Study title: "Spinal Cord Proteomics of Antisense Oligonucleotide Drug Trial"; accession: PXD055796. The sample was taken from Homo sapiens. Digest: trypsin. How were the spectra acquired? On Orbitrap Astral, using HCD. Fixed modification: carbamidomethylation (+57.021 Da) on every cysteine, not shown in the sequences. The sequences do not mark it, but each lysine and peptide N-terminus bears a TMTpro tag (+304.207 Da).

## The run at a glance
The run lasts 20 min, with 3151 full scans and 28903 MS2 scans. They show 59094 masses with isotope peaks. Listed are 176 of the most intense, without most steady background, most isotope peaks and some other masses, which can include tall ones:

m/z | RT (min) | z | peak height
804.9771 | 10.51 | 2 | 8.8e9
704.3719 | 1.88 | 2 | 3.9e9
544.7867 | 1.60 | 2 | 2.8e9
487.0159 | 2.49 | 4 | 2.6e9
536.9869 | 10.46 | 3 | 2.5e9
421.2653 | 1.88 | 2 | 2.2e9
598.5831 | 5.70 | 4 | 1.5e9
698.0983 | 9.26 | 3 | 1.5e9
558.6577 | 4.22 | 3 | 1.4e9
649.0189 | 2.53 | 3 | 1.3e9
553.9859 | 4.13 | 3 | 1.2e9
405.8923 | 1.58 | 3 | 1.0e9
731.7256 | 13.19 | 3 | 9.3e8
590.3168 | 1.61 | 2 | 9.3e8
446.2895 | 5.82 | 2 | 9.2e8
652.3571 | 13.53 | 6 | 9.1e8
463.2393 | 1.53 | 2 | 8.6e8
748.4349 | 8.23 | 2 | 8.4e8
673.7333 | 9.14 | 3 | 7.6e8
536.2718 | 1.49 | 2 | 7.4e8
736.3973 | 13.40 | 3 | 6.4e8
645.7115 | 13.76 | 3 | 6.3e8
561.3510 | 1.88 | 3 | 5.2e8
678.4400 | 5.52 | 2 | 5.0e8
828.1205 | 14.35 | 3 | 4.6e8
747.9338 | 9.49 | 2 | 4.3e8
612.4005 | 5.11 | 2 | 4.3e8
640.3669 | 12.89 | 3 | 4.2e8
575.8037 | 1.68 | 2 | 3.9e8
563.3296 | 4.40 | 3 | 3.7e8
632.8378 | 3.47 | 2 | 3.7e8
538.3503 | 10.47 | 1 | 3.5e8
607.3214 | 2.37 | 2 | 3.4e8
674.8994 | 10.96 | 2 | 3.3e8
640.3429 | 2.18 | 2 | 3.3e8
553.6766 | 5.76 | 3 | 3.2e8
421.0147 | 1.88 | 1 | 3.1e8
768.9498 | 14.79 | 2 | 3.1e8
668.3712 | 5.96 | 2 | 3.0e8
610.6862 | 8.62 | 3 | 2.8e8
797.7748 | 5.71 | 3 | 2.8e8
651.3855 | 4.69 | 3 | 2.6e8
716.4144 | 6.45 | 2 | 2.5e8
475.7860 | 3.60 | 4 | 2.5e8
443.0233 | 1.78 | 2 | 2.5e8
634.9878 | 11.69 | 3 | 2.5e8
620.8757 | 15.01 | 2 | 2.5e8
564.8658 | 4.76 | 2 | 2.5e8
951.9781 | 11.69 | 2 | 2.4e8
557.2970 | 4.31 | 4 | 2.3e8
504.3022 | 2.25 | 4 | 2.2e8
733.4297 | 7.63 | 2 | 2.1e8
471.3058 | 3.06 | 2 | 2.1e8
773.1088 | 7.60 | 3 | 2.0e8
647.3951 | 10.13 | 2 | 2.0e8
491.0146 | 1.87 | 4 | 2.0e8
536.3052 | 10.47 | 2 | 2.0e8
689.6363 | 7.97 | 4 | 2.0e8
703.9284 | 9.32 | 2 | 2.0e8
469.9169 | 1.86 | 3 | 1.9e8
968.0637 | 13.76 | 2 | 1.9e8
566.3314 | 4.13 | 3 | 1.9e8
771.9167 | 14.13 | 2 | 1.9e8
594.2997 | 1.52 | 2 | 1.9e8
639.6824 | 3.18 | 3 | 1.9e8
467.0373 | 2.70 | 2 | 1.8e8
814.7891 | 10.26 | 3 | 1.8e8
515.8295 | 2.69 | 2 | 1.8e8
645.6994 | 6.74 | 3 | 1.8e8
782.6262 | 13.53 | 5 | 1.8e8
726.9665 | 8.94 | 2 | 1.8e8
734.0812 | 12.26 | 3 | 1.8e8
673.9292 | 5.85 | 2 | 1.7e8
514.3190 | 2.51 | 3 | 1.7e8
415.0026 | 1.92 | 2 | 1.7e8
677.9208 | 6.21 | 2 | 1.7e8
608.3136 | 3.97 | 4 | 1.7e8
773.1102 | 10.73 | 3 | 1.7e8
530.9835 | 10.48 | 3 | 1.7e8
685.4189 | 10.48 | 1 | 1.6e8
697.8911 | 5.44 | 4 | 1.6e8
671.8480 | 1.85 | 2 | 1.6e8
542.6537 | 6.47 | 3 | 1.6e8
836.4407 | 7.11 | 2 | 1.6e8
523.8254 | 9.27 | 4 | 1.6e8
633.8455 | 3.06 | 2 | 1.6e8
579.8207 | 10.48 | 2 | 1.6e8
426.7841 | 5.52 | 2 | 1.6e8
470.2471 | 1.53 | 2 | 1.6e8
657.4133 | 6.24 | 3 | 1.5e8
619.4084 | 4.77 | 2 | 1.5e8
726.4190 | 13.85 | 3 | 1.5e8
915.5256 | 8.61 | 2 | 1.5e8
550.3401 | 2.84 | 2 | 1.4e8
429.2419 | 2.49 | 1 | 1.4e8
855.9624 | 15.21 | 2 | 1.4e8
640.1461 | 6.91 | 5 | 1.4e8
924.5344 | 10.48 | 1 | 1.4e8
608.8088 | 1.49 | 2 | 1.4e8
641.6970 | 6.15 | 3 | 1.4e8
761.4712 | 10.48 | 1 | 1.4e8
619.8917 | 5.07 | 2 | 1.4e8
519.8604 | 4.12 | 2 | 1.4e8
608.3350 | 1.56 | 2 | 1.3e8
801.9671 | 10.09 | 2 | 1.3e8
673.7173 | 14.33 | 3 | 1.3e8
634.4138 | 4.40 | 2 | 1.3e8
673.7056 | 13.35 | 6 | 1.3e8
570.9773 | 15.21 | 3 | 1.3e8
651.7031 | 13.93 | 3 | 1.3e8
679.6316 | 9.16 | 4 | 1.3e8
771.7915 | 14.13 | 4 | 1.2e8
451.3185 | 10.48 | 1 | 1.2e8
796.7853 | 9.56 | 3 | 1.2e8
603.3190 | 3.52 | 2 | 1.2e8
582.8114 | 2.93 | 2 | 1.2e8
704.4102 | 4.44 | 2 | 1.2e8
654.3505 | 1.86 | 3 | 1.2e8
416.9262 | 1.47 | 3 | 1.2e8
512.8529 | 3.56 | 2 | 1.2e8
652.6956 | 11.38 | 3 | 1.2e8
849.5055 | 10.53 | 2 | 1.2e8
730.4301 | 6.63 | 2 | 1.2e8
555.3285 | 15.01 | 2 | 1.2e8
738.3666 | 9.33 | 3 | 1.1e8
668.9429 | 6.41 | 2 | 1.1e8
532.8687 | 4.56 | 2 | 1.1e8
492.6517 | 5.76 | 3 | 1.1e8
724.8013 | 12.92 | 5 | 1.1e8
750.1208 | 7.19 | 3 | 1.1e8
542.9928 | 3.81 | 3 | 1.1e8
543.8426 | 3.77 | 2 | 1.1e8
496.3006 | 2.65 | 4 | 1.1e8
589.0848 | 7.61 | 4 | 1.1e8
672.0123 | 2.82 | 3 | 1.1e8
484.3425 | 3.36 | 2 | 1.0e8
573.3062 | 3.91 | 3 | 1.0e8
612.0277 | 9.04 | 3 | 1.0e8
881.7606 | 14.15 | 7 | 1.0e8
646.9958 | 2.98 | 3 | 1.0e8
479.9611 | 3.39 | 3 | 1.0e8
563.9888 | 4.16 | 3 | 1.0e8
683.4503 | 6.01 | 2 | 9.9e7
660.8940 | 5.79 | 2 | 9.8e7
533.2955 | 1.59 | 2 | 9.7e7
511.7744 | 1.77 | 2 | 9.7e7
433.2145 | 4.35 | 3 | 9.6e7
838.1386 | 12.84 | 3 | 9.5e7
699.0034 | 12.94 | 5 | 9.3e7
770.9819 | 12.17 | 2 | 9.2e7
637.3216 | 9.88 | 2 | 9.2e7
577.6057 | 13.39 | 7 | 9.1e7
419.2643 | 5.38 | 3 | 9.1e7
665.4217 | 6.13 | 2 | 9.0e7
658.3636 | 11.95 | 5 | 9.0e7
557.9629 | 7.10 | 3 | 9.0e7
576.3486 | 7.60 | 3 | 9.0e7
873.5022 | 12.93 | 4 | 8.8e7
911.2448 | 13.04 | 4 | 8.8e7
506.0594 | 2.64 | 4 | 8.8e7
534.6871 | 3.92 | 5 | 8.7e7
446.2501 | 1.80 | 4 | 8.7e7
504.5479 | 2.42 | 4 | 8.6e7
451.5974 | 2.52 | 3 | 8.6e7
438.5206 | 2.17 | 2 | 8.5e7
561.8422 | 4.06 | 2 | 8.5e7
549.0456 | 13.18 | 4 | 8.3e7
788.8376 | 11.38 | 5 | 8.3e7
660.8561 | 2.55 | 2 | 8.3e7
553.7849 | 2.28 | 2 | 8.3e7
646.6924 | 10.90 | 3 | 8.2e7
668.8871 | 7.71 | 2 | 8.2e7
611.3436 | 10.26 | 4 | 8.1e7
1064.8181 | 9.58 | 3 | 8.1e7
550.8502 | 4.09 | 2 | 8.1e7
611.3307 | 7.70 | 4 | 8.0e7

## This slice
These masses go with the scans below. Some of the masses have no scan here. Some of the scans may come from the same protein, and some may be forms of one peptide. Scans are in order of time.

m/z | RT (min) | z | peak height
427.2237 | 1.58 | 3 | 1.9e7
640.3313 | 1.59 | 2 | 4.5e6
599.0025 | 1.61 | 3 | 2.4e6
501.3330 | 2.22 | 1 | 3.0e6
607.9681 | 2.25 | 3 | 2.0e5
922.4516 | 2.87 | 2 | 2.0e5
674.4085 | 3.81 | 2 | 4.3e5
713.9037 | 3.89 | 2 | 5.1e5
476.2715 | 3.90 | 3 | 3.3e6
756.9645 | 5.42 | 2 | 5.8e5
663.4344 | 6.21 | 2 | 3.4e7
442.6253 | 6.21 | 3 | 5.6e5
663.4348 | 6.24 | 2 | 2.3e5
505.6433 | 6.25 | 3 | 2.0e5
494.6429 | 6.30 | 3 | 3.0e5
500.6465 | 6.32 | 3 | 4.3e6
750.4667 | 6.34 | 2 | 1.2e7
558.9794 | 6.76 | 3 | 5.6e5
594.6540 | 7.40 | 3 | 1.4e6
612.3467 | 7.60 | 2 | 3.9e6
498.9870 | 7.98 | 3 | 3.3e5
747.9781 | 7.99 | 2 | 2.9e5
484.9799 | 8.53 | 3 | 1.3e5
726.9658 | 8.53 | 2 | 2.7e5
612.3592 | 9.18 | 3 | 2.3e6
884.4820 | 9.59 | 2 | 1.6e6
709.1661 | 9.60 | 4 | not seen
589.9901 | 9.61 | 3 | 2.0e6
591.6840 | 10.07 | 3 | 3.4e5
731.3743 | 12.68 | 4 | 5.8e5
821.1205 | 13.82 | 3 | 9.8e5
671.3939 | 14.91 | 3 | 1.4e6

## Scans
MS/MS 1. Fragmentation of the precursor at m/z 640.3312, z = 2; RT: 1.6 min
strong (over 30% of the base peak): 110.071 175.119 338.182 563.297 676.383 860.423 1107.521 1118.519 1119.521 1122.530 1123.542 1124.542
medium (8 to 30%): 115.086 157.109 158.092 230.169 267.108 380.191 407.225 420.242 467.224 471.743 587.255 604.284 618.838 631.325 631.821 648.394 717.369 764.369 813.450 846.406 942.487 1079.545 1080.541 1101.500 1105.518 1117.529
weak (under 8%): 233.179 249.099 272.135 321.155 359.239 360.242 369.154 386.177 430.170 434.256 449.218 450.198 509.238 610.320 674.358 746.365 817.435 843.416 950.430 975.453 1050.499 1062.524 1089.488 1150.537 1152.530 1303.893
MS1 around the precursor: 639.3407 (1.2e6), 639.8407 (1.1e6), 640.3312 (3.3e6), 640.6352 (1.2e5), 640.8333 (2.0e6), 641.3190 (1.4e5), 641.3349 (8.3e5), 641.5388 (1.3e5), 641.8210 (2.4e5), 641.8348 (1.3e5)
Assigned peaks: {"175.119": "y1 +R", "338.182": "y2 +Y", "467.224": "y3 +E", "604.284": "y4 +H", "717.369": "y5 +I", "846.406": "y6 +E", "434.256": "b1 +E", "563.297": "b2 +E", "676.383": "b3 +I", "813.450": "b4 +H", "407.225": "b4++", "942.487": "b5 +E", "471.743": "b5++", "157.109": "y1-H2O", "158.092": "y1-NH3", "321.155": "y2-NH3", "449.218": "y3-H2O", "450.198": "y3-NH3", "587.255": "y4-NH3", "648.394": "a3", "631.325": "precursor-H2O++", "631.821": "precursor-NH3++", "249.099": "int(HE-H2O)", "267.108": "int(HE)", "380.191": "int(EIH)", "430.170": "int(HEY)", "509.238": "int(EIHE)", "110.071": "immonium H"}
Peptide: EEIHEYR (near certain, 99%)

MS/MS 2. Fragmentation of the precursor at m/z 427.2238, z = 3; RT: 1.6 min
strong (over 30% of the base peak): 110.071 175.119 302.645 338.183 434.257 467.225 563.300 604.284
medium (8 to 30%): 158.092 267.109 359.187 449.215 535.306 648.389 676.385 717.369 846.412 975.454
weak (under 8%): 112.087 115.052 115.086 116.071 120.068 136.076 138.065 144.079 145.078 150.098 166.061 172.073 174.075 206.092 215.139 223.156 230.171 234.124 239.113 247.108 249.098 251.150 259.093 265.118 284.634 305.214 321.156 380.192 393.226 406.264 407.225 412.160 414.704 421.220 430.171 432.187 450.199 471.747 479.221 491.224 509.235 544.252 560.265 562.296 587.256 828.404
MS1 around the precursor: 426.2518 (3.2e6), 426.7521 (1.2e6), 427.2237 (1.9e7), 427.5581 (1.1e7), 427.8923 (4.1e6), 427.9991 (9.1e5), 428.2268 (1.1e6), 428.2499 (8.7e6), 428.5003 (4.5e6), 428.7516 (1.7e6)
The same neutral mass as scan 1, in a different charge state and at about the same time. Recurring here: scan 1's b4++, b5++, y1, y2, y3, y4, y5 and y6.
Assigned peaks: {"175.119": "y1 +R", "338.183": "y2 +Y", "467.225": "y3 +E", "604.284": "y4 +H", "302.645": "y4++", "717.369": "y5 +I", "359.187": "y5++", "846.412": "y6 +E", "434.257": "b1 +E", "563.300": "b2 +E", "676.385": "b3 +I", "407.225": "b4++ +H", "471.747": "b5++ +E", "158.092": "y1-NH3", "321.156": "y2-NH3", "449.215": "y3-H2O", "450.199": "y3-NH3", "587.256": "y4-NH3", "828.404": "y6-H2O", "414.704": "y6-H2O++", "406.264": "a1", "535.306": "a2", "648.389": "a3", "421.220": "precursor-H2O+++", "223.156": "int(IH-CO)", "239.113": "int(HE-CO)", "249.098": "int(HE-H2O)", "251.150": "int(IH)", "267.109": "int(HE)", "380.192": "int(EIH)", "412.160": "int(HEY-H2O)", "430.171": "int(HEY)", "509.235": "int(EIHE)", "110.071": "immonium H", "112.087": "immonium R-NH3", "136.076": "immonium Y", "305.214": "cleaved tag"}
Peptide: EEIHEYR (near certain, 99%)

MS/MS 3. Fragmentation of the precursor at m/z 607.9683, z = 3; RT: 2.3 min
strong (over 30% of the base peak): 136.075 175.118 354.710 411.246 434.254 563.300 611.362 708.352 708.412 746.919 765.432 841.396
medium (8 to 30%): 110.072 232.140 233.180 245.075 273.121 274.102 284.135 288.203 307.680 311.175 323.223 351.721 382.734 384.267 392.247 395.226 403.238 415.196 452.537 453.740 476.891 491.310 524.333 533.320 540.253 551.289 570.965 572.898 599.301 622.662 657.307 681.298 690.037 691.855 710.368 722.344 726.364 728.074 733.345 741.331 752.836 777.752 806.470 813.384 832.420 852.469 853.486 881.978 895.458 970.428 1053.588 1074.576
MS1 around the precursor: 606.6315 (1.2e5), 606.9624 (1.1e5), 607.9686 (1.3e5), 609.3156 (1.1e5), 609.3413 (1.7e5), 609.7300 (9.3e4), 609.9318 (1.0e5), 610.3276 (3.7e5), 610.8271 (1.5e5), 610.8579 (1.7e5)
Assigned peaks: -
Peptide: none found

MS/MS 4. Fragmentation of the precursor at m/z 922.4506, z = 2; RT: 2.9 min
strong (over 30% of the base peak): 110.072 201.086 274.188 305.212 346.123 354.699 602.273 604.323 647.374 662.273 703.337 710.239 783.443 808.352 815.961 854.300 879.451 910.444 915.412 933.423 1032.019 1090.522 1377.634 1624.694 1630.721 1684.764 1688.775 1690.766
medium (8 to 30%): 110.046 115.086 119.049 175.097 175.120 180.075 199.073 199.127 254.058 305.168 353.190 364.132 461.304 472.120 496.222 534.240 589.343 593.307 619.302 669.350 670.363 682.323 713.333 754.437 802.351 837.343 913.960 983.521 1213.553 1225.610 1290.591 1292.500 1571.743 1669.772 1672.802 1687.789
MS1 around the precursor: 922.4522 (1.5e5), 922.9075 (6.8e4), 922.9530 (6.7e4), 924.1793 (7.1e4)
Assigned peaks: {"175.120": "y1 +R", "274.188": "y2 +V", "619.302": "y5 +SEE", "933.423": "y8 +ANE", "669.350": "b3 +YSN", "1225.610": "b8", "1669.772": "b12", "602.273": "y5-NH3", "915.412": "y8-H2O", "305.212": "cleaved tag"}
Peptide: YSNIEANESEEVR (toss-up, 55%); or another sequence or form (toss-up, 45%)

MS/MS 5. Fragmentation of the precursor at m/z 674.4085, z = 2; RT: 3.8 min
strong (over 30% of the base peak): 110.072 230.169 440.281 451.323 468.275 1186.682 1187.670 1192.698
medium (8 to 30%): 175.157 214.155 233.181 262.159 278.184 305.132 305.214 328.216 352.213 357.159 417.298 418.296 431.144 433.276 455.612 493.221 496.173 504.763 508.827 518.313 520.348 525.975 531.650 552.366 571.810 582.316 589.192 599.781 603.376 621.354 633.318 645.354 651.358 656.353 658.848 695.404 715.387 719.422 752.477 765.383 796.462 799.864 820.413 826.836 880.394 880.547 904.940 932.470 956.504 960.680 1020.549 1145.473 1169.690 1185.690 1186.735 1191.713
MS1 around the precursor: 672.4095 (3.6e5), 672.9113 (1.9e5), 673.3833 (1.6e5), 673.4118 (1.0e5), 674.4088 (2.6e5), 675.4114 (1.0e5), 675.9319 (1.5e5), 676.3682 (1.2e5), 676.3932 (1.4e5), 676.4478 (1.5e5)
Assigned peaks: {"451.323": "y1 +K", "552.366": "y2 +T", "880.547": "y6", "468.275": "b1 +Y", "582.316": "b3 +GG", "695.404": "b4 +L", "796.462": "b5 +T", "440.281": "a1", "305.214": "cleaved tag"}
Peptide: YGGLTTK (very likely, 95%)

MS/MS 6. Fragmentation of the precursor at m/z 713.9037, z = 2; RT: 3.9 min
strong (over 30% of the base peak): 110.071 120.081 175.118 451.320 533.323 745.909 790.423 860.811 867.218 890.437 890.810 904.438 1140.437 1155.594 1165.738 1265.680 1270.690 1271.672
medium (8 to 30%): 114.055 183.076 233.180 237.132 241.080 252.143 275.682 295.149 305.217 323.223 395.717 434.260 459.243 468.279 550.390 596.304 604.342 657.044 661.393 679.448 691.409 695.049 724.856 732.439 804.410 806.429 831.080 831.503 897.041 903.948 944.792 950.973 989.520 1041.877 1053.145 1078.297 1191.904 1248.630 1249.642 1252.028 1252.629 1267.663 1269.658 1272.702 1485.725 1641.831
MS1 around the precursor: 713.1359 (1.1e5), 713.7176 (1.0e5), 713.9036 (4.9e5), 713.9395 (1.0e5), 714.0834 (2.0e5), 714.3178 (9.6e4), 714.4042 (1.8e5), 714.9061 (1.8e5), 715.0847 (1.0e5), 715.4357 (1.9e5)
Assigned peaks: {"175.118": "y1 +R", "459.243": "y3 +FH", "596.304": "y4 +H", "732.439": "b3 +WQI", "831.503": "b4 +V", "295.149": "y2-NH3", "110.071": "immonium H", "120.081": "immonium F"}
Peptide: WQIVHFHR (very likely, 95%)

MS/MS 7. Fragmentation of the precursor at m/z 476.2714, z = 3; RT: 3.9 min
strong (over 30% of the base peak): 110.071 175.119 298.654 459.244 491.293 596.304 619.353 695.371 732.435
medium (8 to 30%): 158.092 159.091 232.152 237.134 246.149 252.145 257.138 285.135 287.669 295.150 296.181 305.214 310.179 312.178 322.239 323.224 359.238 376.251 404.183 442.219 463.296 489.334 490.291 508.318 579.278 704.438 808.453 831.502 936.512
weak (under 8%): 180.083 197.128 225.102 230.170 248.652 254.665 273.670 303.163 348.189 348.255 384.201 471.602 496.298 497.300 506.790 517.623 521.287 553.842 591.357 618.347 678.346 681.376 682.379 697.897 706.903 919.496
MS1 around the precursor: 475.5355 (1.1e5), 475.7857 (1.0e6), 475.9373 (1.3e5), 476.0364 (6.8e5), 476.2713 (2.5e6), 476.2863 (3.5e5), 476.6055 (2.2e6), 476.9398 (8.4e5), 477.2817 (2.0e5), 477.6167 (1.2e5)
Same neutral mass as scan 6, in a different charge state and at about the same time. Shared peaks include scan 6's b3, b4, y1, y3 and y4.
Assigned peaks: {"175.119": "y1 +R", "312.178": "y2 +H", "459.244": "y3 +F", "596.304": "y4 +H", "298.654": "y4++", "695.371": "y5 +V", "348.189": "y5++", "808.453": "y6 +I", "936.512": "y7 +Q", "491.293": "b1 +W", "619.353": "b2 +Q", "732.435": "b3 +I", "831.502": "b4 +V", "158.092": "y1-NH3", "295.150": "y2-NH3", "442.219": "y3-NH3", "579.278": "y4-NH3", "678.346": "y5-NH3", "463.296": "a1", "591.357": "a2", "704.438": "a3", "237.134": "int(VH)", "257.138": "int(HF-CO)", "285.135": "int(HF)", "384.201": "int(VHF)", "110.071": "immonium H", "159.091": "immonium W", "305.214": "cleaved tag"}
Peptide: WQIVHFHR (near certain, 99%)

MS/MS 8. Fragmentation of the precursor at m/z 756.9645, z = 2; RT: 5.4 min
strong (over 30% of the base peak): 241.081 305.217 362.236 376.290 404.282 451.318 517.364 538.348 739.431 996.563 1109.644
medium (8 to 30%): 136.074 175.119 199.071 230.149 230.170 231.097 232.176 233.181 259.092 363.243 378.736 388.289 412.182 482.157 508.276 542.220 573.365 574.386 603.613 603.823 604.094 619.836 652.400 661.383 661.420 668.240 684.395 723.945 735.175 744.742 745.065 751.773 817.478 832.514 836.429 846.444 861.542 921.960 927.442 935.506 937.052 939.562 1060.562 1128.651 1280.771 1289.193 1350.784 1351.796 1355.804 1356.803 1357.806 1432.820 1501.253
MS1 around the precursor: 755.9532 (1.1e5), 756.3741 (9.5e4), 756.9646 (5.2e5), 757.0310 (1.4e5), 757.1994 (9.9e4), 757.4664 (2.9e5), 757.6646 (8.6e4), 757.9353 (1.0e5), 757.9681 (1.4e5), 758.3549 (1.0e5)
Assigned peaks: {"451.318": "y1 +K", "538.348": "y2 +S", "652.400": "y3 +N", "739.431": "y4 +S", "996.563": "y7 +GSL", "1109.644": "y8 +I", "404.282": "b1 +V", "517.364": "b2 +I", "574.386": "b3 +G", "661.420": "b4 +S", "861.542": "b6 +LS", "376.290": "a1"}
Peptide: VIGSLSNSK (near certain, 99%)

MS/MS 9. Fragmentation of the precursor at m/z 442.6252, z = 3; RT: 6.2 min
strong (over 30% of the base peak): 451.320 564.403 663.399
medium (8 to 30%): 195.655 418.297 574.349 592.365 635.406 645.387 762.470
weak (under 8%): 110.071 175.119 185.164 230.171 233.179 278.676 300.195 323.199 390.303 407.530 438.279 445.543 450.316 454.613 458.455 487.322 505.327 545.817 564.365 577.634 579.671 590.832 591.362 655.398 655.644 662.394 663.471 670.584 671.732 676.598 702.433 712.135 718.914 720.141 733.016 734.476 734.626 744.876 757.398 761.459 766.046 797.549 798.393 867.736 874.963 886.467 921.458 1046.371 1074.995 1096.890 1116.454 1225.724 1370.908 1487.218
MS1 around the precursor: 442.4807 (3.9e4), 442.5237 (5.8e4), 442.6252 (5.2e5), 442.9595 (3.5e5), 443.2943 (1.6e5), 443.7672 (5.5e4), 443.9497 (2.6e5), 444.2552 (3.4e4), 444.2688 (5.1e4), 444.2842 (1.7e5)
Assigned peaks: {"451.320": "y1 +K", "564.403": "y2 +L", "663.471": "y3 +V", "418.297": "b1 +I", "505.327": "b2 +S", "592.365": "b3 +S", "663.399": "b4 +A", "762.470": "b5 +V", "487.322": "b2-H2O", "574.349": "b3-H2O", "645.387": "b4-H2O", "390.303": "a1", "564.365": "a3", "635.406": "a4", "734.476": "a5"}
Peptide: ISSAVLK (near certain, 99%)

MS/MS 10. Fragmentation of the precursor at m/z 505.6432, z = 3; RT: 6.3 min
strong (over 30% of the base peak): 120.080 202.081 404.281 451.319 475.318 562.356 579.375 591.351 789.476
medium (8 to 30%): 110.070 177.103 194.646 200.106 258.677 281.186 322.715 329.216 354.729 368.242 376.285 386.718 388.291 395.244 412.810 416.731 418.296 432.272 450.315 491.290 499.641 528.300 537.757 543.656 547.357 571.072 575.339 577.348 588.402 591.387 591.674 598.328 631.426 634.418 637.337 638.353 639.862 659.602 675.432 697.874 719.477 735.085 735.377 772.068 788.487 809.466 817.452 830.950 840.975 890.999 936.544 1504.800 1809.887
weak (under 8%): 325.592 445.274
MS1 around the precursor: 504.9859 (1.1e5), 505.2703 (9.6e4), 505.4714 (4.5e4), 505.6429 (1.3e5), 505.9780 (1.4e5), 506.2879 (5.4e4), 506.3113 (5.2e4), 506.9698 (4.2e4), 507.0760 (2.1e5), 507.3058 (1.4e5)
Assigned peaks: {"451.319": "y1 +K", "579.375": "y2 +Q", "404.281": "b1 +V", "475.318": "b2 +A", "588.402": "b3 +I", "675.432": "b4 +S", "789.476": "b6 +GG", "936.544": "b7 +F", "562.356": "y2-NH3", "376.285": "a1", "499.641": "precursor-H2O+++", "202.081": "int(SGG)", "120.080": "immonium F"}
Peptide: VAISGGFQK (near certain, 99%)

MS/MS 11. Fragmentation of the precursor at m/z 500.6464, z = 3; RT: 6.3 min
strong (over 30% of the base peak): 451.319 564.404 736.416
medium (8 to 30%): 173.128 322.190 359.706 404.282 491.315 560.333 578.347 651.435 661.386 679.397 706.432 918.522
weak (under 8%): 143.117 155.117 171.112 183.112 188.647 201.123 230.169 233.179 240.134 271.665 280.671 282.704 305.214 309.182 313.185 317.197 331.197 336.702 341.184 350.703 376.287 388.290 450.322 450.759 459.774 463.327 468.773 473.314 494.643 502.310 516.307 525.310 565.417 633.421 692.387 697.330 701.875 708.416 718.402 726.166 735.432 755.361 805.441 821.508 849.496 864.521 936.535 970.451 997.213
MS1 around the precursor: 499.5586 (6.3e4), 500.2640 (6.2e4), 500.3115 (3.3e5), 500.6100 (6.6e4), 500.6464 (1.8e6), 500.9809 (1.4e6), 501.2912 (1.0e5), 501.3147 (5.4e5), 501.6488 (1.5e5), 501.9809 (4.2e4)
Assigned peaks: {"451.319": "y1 +K", "564.404": "y2 +L", "282.704": "y2++", "651.435": "y3 +S", "404.282": "b1 +V", "491.315": "b2 +S", "578.347": "b3 +S", "679.397": "b4 +T", "736.416": "b5 +G", "849.496": "b6 +L", "936.535": "b7 +S", "633.421": "y3-H2O", "560.333": "b3-H2O", "661.386": "b4-H2O", "718.402": "b5-H2O", "918.522": "b7-H2O", "376.287": "a1", "708.416": "a5", "821.508": "a6", "494.643": "precursor-H2O+++", "143.117": "int(GL-CO)", "171.112": "int(GL)", "173.128": "int(LS-CO)", "183.112": "int(LS-H2O)", "201.123": "int(LS)", "305.214": "cleaved tag"}
Peptide: VSSTGLSLK (near certain, 99%)

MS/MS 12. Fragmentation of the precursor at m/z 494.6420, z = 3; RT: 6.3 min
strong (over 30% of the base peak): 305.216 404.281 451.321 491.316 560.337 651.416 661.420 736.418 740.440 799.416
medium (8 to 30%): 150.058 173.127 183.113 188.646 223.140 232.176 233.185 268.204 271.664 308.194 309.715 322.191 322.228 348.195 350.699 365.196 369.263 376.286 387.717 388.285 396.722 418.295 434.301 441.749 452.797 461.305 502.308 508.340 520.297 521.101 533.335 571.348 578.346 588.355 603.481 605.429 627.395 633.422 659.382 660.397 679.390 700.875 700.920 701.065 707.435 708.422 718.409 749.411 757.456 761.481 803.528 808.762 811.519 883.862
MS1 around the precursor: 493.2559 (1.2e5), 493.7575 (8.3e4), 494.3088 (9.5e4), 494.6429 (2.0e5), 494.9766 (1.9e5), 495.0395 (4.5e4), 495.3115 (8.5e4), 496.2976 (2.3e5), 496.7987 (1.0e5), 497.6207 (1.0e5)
Relative to scan 11, the neutral mass is about 18.01 Da lighter. Shared peaks include scan 11's b1, b2, b3, b4, b5 and y1. Shifted by that mass: that scan's y3 to 633.422.
Assigned peaks: {"451.321": "y1 +K", "633.422": "y3 +S(-h2o)L", "803.528": "y5 +GL", "452.797": "y6++ +T", "404.281": "b1 +V", "491.316": "b2 +S", "578.346": "b3 +S", "679.390": "b4 +T", "736.418": "b5 +G", "434.301": "y1-NH3", "560.337": "b3-H2O", "718.409": "b5-H2O", "376.286": "a1", "708.422": "a5", "305.216": "cleaved tag"}
Peptide: VSSTGLS(-h2o)LK (very likely, 85%); or another sequence or form (long shot, 15%)

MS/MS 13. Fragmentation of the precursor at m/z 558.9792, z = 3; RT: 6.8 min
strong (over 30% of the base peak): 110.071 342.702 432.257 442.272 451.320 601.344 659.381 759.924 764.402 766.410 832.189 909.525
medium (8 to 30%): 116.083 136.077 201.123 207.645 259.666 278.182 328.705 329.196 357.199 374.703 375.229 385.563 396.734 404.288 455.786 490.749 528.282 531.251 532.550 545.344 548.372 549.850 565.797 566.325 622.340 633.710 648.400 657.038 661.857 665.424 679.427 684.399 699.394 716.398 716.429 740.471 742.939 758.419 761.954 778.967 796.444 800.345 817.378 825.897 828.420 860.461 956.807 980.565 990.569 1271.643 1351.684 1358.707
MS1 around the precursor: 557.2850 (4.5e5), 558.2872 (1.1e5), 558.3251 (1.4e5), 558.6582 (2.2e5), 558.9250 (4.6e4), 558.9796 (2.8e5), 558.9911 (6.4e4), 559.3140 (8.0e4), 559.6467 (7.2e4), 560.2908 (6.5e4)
Assigned peaks: {"432.257": "y4", "545.344": "y5 +I", "659.381": "y6 +N", "796.444": "y7 +H", "909.525": "y8 +I", "1271.643": "y11 +TTC", "404.288": "b1 +V", "766.410": "b4 +TTC", "565.797": "b7++ +IHN", "622.340": "b8++ +I", "110.071": "immonium H"}
Peptide: VTTCIHNILSGR (near certain, 99%)

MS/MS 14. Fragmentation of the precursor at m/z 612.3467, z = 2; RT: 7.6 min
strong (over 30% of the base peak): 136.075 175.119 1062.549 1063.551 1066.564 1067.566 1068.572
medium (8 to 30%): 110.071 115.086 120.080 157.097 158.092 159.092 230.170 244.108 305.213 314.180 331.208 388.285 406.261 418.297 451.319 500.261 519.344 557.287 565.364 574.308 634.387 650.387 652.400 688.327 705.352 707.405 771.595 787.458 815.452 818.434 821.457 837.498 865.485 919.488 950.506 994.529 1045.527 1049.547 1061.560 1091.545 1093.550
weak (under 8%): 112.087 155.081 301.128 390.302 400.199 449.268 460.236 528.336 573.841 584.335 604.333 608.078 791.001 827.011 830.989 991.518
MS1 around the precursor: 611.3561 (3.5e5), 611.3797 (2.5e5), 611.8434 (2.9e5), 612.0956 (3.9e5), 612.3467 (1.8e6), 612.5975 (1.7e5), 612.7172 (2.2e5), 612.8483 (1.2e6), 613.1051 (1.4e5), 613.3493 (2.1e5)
Assigned peaks: {"175.119": "y1 +R", "331.208": "y3 +GV", "574.308": "y5 +GW", "705.352": "y6 +M", "818.434": "y7 +L", "406.261": "b1 +T", "519.344": "b2 +L", "650.387": "b3 +M", "707.405": "b4 +G", "950.506": "b6 +WG", "158.092": "y1-NH3", "314.180": "y3-NH3", "500.261": "y4-NH3", "557.287": "y5-NH3", "688.327": "y6-NH3", "301.128": "int(GWG)", "400.199": "int(GWGV)", "112.087": "immonium R-NH3", "159.092": "immonium W", "305.213": "cleaved tag"}
Peptide: TLMGWGVR (near certain, 99%)

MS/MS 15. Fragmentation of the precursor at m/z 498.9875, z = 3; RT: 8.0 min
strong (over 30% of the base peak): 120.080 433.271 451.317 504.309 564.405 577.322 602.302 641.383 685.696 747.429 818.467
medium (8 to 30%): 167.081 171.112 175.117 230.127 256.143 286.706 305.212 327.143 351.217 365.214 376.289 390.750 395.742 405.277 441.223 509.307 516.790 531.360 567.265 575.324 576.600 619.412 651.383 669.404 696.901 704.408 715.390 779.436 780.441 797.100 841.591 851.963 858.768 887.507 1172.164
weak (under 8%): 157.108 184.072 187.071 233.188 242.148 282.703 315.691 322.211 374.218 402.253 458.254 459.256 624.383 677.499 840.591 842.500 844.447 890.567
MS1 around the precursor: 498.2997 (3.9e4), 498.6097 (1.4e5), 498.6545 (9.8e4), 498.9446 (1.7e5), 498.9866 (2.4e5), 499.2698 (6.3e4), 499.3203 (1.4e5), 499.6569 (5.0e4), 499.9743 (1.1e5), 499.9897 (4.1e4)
Assigned peaks: {"451.317": "y1 +K", "564.405": "y2 +I", "282.703": "y2++", "677.499": "y3 +L", "577.322": "b3 +TGN", "747.429": "b5 +LG", "818.467": "b6 +A", "242.148": "int(LGA)", "305.212": "cleaved tag"}
Peptide: TGNLGALIK (near certain, 98%)

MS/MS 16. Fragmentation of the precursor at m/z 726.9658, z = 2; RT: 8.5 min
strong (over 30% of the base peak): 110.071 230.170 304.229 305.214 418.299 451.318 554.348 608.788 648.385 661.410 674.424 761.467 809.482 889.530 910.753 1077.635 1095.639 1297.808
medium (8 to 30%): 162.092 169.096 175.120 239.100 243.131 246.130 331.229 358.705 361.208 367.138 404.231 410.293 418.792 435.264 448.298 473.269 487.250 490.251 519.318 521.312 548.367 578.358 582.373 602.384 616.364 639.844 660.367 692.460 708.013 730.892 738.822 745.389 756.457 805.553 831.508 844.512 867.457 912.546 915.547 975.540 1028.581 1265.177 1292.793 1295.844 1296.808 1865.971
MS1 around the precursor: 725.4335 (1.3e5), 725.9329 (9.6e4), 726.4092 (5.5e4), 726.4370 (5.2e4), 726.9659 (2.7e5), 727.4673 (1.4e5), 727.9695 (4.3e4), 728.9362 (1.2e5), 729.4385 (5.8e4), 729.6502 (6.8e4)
Assigned peaks: {"451.318": "y1 +K", "692.460": "y3 +QL", "805.553": "y4 +L", "418.299": "b1 +I", "648.385": "b3 +TE", "761.467": "b4 +L", "889.530": "b5 +Q", "305.214": "cleaved tag"}
Peptide: ITELQLK (very likely, 90%)

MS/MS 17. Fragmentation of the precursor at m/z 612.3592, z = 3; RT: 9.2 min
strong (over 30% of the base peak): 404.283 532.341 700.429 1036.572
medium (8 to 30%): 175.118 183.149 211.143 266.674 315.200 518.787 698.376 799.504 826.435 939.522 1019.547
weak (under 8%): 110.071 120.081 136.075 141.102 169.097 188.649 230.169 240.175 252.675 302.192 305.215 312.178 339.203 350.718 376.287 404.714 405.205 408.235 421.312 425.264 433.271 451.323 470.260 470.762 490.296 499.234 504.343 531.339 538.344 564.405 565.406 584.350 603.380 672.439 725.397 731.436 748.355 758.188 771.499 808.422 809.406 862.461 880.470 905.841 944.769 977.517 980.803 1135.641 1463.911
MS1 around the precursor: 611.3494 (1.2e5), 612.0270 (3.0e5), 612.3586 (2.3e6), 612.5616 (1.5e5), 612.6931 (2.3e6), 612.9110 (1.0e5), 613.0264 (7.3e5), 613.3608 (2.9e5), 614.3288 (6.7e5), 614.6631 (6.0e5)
Assigned peaks: {"175.118": "y1 +R", "312.178": "y2 +H", "425.264": "y3 +L", "538.344": "y4 +L", "698.376": "y5 +C", "826.435": "y6 +Q", "939.522": "y7 +L", "470.260": "y7++", "1036.572": "y8 +P", "518.787": "y8++", "1135.641": "y9 +V", "404.283": "b1 +V", "532.341": "b2 +Q", "700.429": "b4 +PA", "799.504": "b5 +V", "408.235": "y3-NH3", "809.406": "y6-NH3", "405.205": "y6-NH3++", "1019.547": "y8-NH3", "376.287": "a1", "504.343": "a2", "672.439": "a4", "771.499": "a5", "141.102": "int(PA-CO)", "169.097": "int(PA)", "183.149": "int(PL-CO)", "211.143": "int(PL)", "339.203": "int(PLQ)", "499.234": "int(PLQC)", "725.397": "int(PLQCLL)", "110.071": "immonium H", "305.215": "cleaved tag"}
Peptide: VQPAVPLQCLLHR (near certain, 99%)

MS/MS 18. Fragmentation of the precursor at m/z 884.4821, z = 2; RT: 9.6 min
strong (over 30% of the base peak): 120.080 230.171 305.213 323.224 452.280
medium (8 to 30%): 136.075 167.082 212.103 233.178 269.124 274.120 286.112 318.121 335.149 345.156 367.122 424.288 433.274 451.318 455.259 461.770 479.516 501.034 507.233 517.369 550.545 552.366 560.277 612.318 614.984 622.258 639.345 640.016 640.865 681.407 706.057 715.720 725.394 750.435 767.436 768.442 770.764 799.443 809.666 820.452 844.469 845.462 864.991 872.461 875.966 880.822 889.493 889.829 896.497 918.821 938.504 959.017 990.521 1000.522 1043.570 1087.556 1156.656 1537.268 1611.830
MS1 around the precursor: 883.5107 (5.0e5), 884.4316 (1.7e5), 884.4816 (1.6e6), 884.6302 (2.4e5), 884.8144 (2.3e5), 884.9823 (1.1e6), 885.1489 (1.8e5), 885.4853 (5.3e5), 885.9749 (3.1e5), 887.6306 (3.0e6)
Assigned peaks: {"451.318": "y1 +K", "552.366": "y2 +T", "681.407": "y3 +E", "768.442": "y4 +S", "896.497": "y5 +Q", "1043.570": "y6 +F", "1156.656": "y7 +L", "452.280": "b1 +F", "612.318": "b2 +C", "725.394": "b3 +L", "872.461": "b4 +F", "1000.522": "b5 +Q", "1087.556": "b6 +S", "750.435": "y4-H2O", "424.288": "a1", "844.469": "a4", "875.966": "precursor-NH3++", "120.080": "immonium F", "305.213": "cleaved tag"}
Peptide: FCLFQSETK (near certain, 99%)

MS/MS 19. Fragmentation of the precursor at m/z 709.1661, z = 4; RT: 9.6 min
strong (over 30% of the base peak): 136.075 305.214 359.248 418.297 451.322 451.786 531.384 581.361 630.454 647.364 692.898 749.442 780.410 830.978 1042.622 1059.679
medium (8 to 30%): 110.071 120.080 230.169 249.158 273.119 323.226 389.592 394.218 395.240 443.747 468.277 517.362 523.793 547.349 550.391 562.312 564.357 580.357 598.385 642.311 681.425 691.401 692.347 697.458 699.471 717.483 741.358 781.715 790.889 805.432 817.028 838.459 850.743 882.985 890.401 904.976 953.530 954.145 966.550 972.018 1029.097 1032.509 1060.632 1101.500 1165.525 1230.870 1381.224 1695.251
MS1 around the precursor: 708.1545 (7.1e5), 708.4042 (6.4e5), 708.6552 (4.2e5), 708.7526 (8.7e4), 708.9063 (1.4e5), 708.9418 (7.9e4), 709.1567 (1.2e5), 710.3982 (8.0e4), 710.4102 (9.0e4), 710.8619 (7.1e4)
Assigned peaks: {"451.322": "y1 +K", "580.357": "y2 +E", "692.898": "y6++", "749.442": "y7++ +I", "830.978": "y8++ +Y", "966.550": "y11++ +ASI", "418.297": "b1 +L", "531.384": "b2 +L", "630.454": "b3 +V", "717.483": "b4 +S", "1060.632": "b8", "691.401": "y3-H2O", "699.471": "b4-H2O", "1042.622": "b8-H2O", "273.119": "int(SQG)", "805.432": "int(ENKE)", "136.075": "immonium Y", "305.214": "cleaved tag"}
Peptide: LLVSQGASIYIENKEEK (near certain, 99%)

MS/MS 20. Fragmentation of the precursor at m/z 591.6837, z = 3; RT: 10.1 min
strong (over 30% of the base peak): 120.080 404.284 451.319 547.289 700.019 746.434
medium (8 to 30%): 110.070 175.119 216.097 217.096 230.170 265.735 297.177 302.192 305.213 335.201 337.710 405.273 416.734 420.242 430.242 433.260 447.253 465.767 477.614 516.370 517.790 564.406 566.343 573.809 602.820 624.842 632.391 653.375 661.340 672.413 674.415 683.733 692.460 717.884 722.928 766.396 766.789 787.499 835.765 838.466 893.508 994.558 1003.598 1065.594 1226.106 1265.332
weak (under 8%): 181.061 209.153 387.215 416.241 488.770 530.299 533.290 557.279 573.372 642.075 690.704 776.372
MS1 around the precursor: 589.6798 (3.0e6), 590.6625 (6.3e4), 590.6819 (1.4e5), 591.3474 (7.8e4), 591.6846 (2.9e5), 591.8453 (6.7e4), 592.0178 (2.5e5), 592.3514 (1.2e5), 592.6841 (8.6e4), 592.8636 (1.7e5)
Assigned peaks: {"451.319": "y1 +K", "564.406": "y2 +L", "692.460": "y3 +Q", "404.284": "b1 +V", "632.391": "b3 +ID", "746.434": "b4 +N", "893.508": "b5 +F", "994.558": "b6 +T", "120.080": "immonium F", "305.213": "cleaved tag"}
Peptide: VIDNFTSQLK (near certain, 99%)

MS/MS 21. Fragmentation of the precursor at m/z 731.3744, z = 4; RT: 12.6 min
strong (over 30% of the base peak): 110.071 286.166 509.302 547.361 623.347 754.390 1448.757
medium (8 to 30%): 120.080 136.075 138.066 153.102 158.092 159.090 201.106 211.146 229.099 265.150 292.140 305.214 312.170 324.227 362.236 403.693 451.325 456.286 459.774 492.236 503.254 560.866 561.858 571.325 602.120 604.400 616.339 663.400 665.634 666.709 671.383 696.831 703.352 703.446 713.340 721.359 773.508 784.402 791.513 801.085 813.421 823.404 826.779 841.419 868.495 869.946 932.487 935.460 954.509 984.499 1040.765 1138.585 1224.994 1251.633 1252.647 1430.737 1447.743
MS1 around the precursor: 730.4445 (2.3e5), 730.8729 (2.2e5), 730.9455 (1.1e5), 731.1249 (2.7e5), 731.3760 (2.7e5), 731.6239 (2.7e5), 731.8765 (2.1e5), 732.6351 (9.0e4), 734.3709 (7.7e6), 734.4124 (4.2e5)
Assigned peaks: {"503.254": "y4", "616.339": "y5 +L", "1251.633": "y11", "1447.743": "y13 +PV", "869.946": "y16++ +PGH", "935.460": "y17++ +M", "362.236": "b1 +G", "509.302": "b2 +F", "623.347": "b3 +N", "754.390": "b4 +M", "841.419": "b5 +S", "954.509": "b6 +I", "158.092": "y1-NH3", "1430.737": "y13-NH3", "784.402": "y14-NH3++", "823.404": "b5-H2O", "813.421": "a5", "292.140": "int(PGH)", "110.071": "immonium H", "120.080": "immonium F", "305.214": "cleaved tag", "1252.647": "y11 isotope", "1448.757": "y13 isotope"}
Peptide: GFNMSIPMPGHPVNFSSVTLEQAR with an M+2 precursor (near certain, 99%)

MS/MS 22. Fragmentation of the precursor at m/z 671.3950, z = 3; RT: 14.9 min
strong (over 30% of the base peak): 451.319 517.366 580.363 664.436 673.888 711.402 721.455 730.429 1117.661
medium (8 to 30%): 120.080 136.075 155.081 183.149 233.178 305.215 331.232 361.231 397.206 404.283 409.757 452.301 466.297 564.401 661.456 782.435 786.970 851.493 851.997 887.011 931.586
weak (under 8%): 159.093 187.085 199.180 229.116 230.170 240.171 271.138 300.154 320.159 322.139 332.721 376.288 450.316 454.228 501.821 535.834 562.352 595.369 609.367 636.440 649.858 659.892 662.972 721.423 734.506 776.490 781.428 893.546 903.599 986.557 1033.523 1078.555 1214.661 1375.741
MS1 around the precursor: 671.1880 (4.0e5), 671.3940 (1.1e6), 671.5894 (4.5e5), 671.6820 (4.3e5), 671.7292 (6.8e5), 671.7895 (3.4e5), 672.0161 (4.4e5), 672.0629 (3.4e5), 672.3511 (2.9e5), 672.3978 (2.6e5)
Assigned peaks: {"451.319": "y1 +K", "580.363": "y2 +E", "711.402": "y3 +M", "782.435": "y4 +A", "404.283": "b1 +V", "517.366": "b2 +L", "664.436": "b3 +F", "721.455": "b4 +G", "931.586": "b6 +PI", "1117.661": "b8 +AD", "562.352": "y2-H2O", "376.288": "a1", "636.440": "a3", "903.599": "a6", "155.081": "int(GP)", "229.116": "int(DI)", "300.154": "int(IAD)", "397.206": "int(PIAD)", "120.080": "immonium F", "305.215": "cleaved tag"}
Peptide: VLFGPIADIAMEK (near certain, 99%)

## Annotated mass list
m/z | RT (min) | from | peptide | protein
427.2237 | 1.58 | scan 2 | EEIHEYR | INA
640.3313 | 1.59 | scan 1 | EEIHEYR | INA
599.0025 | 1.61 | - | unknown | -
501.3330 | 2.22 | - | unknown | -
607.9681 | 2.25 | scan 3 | unknown | -
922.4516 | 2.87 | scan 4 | YSNIEANESEEVR (uncertain) | CAPNS1, if the peptide is right
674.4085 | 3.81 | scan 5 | YGGLTTK | PDCD6IP
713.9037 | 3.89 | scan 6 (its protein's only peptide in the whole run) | WQIVHFHR | CAMK2A (rests on one peptide)
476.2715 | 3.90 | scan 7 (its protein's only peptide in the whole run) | WQIVHFHR | CAMK2A (rests on one peptide)
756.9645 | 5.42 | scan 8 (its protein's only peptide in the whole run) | VIGSLSNSK | ECE1 (rests on one peptide)
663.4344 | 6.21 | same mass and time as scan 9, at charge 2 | ISSAVLK | NDUFA8
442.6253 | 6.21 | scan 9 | ISSAVLK | NDUFA8
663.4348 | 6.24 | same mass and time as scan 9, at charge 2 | ISSAVLK | NDUFA8
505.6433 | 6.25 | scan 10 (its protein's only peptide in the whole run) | VAISGGFQK | NAIP (rests on one peptide)
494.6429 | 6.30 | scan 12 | VSSTGLS(-h2o)LK | INA
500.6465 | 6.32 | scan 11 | VSSTGLSLK | INA
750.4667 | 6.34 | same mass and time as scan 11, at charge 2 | VSSTGLSLK | INA
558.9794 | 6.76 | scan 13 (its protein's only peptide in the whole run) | VTTCIHNILSGR | OSBPL6 (rests on one peptide)
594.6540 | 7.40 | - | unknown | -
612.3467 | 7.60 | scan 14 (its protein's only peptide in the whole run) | TLMGWGVR | ATG7 (rests on one peptide)
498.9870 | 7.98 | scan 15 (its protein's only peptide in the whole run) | TGNLGALIK | DYM (rests on one peptide)
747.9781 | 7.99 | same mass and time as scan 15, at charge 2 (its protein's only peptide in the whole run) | TGNLGALIK | DYM (rests on one peptide)
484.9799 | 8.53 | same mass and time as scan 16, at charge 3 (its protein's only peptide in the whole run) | ITELQLK | TPR (rests on one peptide)
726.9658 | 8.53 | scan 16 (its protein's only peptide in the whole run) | ITELQLK | TPR (rests on one peptide)
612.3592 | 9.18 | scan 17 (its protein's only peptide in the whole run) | VQPAVPLQCLLHR | WDR81 (rests on one peptide)
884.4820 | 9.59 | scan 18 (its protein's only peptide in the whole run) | FCLFQSETK | LTF (rests on one peptide)
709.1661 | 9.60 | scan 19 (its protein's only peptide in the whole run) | LLVSQGASIYIENKEEK | PSMD10 (rests on one peptide)
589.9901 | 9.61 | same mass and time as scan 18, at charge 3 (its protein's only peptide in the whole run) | FCLFQSETK | LTF (rests on one peptide)
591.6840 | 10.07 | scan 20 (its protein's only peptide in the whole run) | VIDNFTSQLK | CLIP1 (rests on one peptide)
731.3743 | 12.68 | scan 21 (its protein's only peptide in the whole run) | GFNMSIPMPGHPVNFSSVTLEQAR with an M+2 precursor | ATG7 (rests on one peptide)
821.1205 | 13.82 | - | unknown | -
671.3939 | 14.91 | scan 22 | VLFGPIADIAMEK | TJP2

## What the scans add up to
- Scans 1, 2, 11 and 12: 2 peptides of Alpha-internexin (INA, Q16352). These scans cover residues 310-316 and 439-447 of its 499 residues.
- Scans 14 and 21: 2 peptides of Ubiquitin-like modifier-activating enzyme ATG7 (ATG7, O95352). These scans cover residues 373-380 and 432-455 of its 703 residues.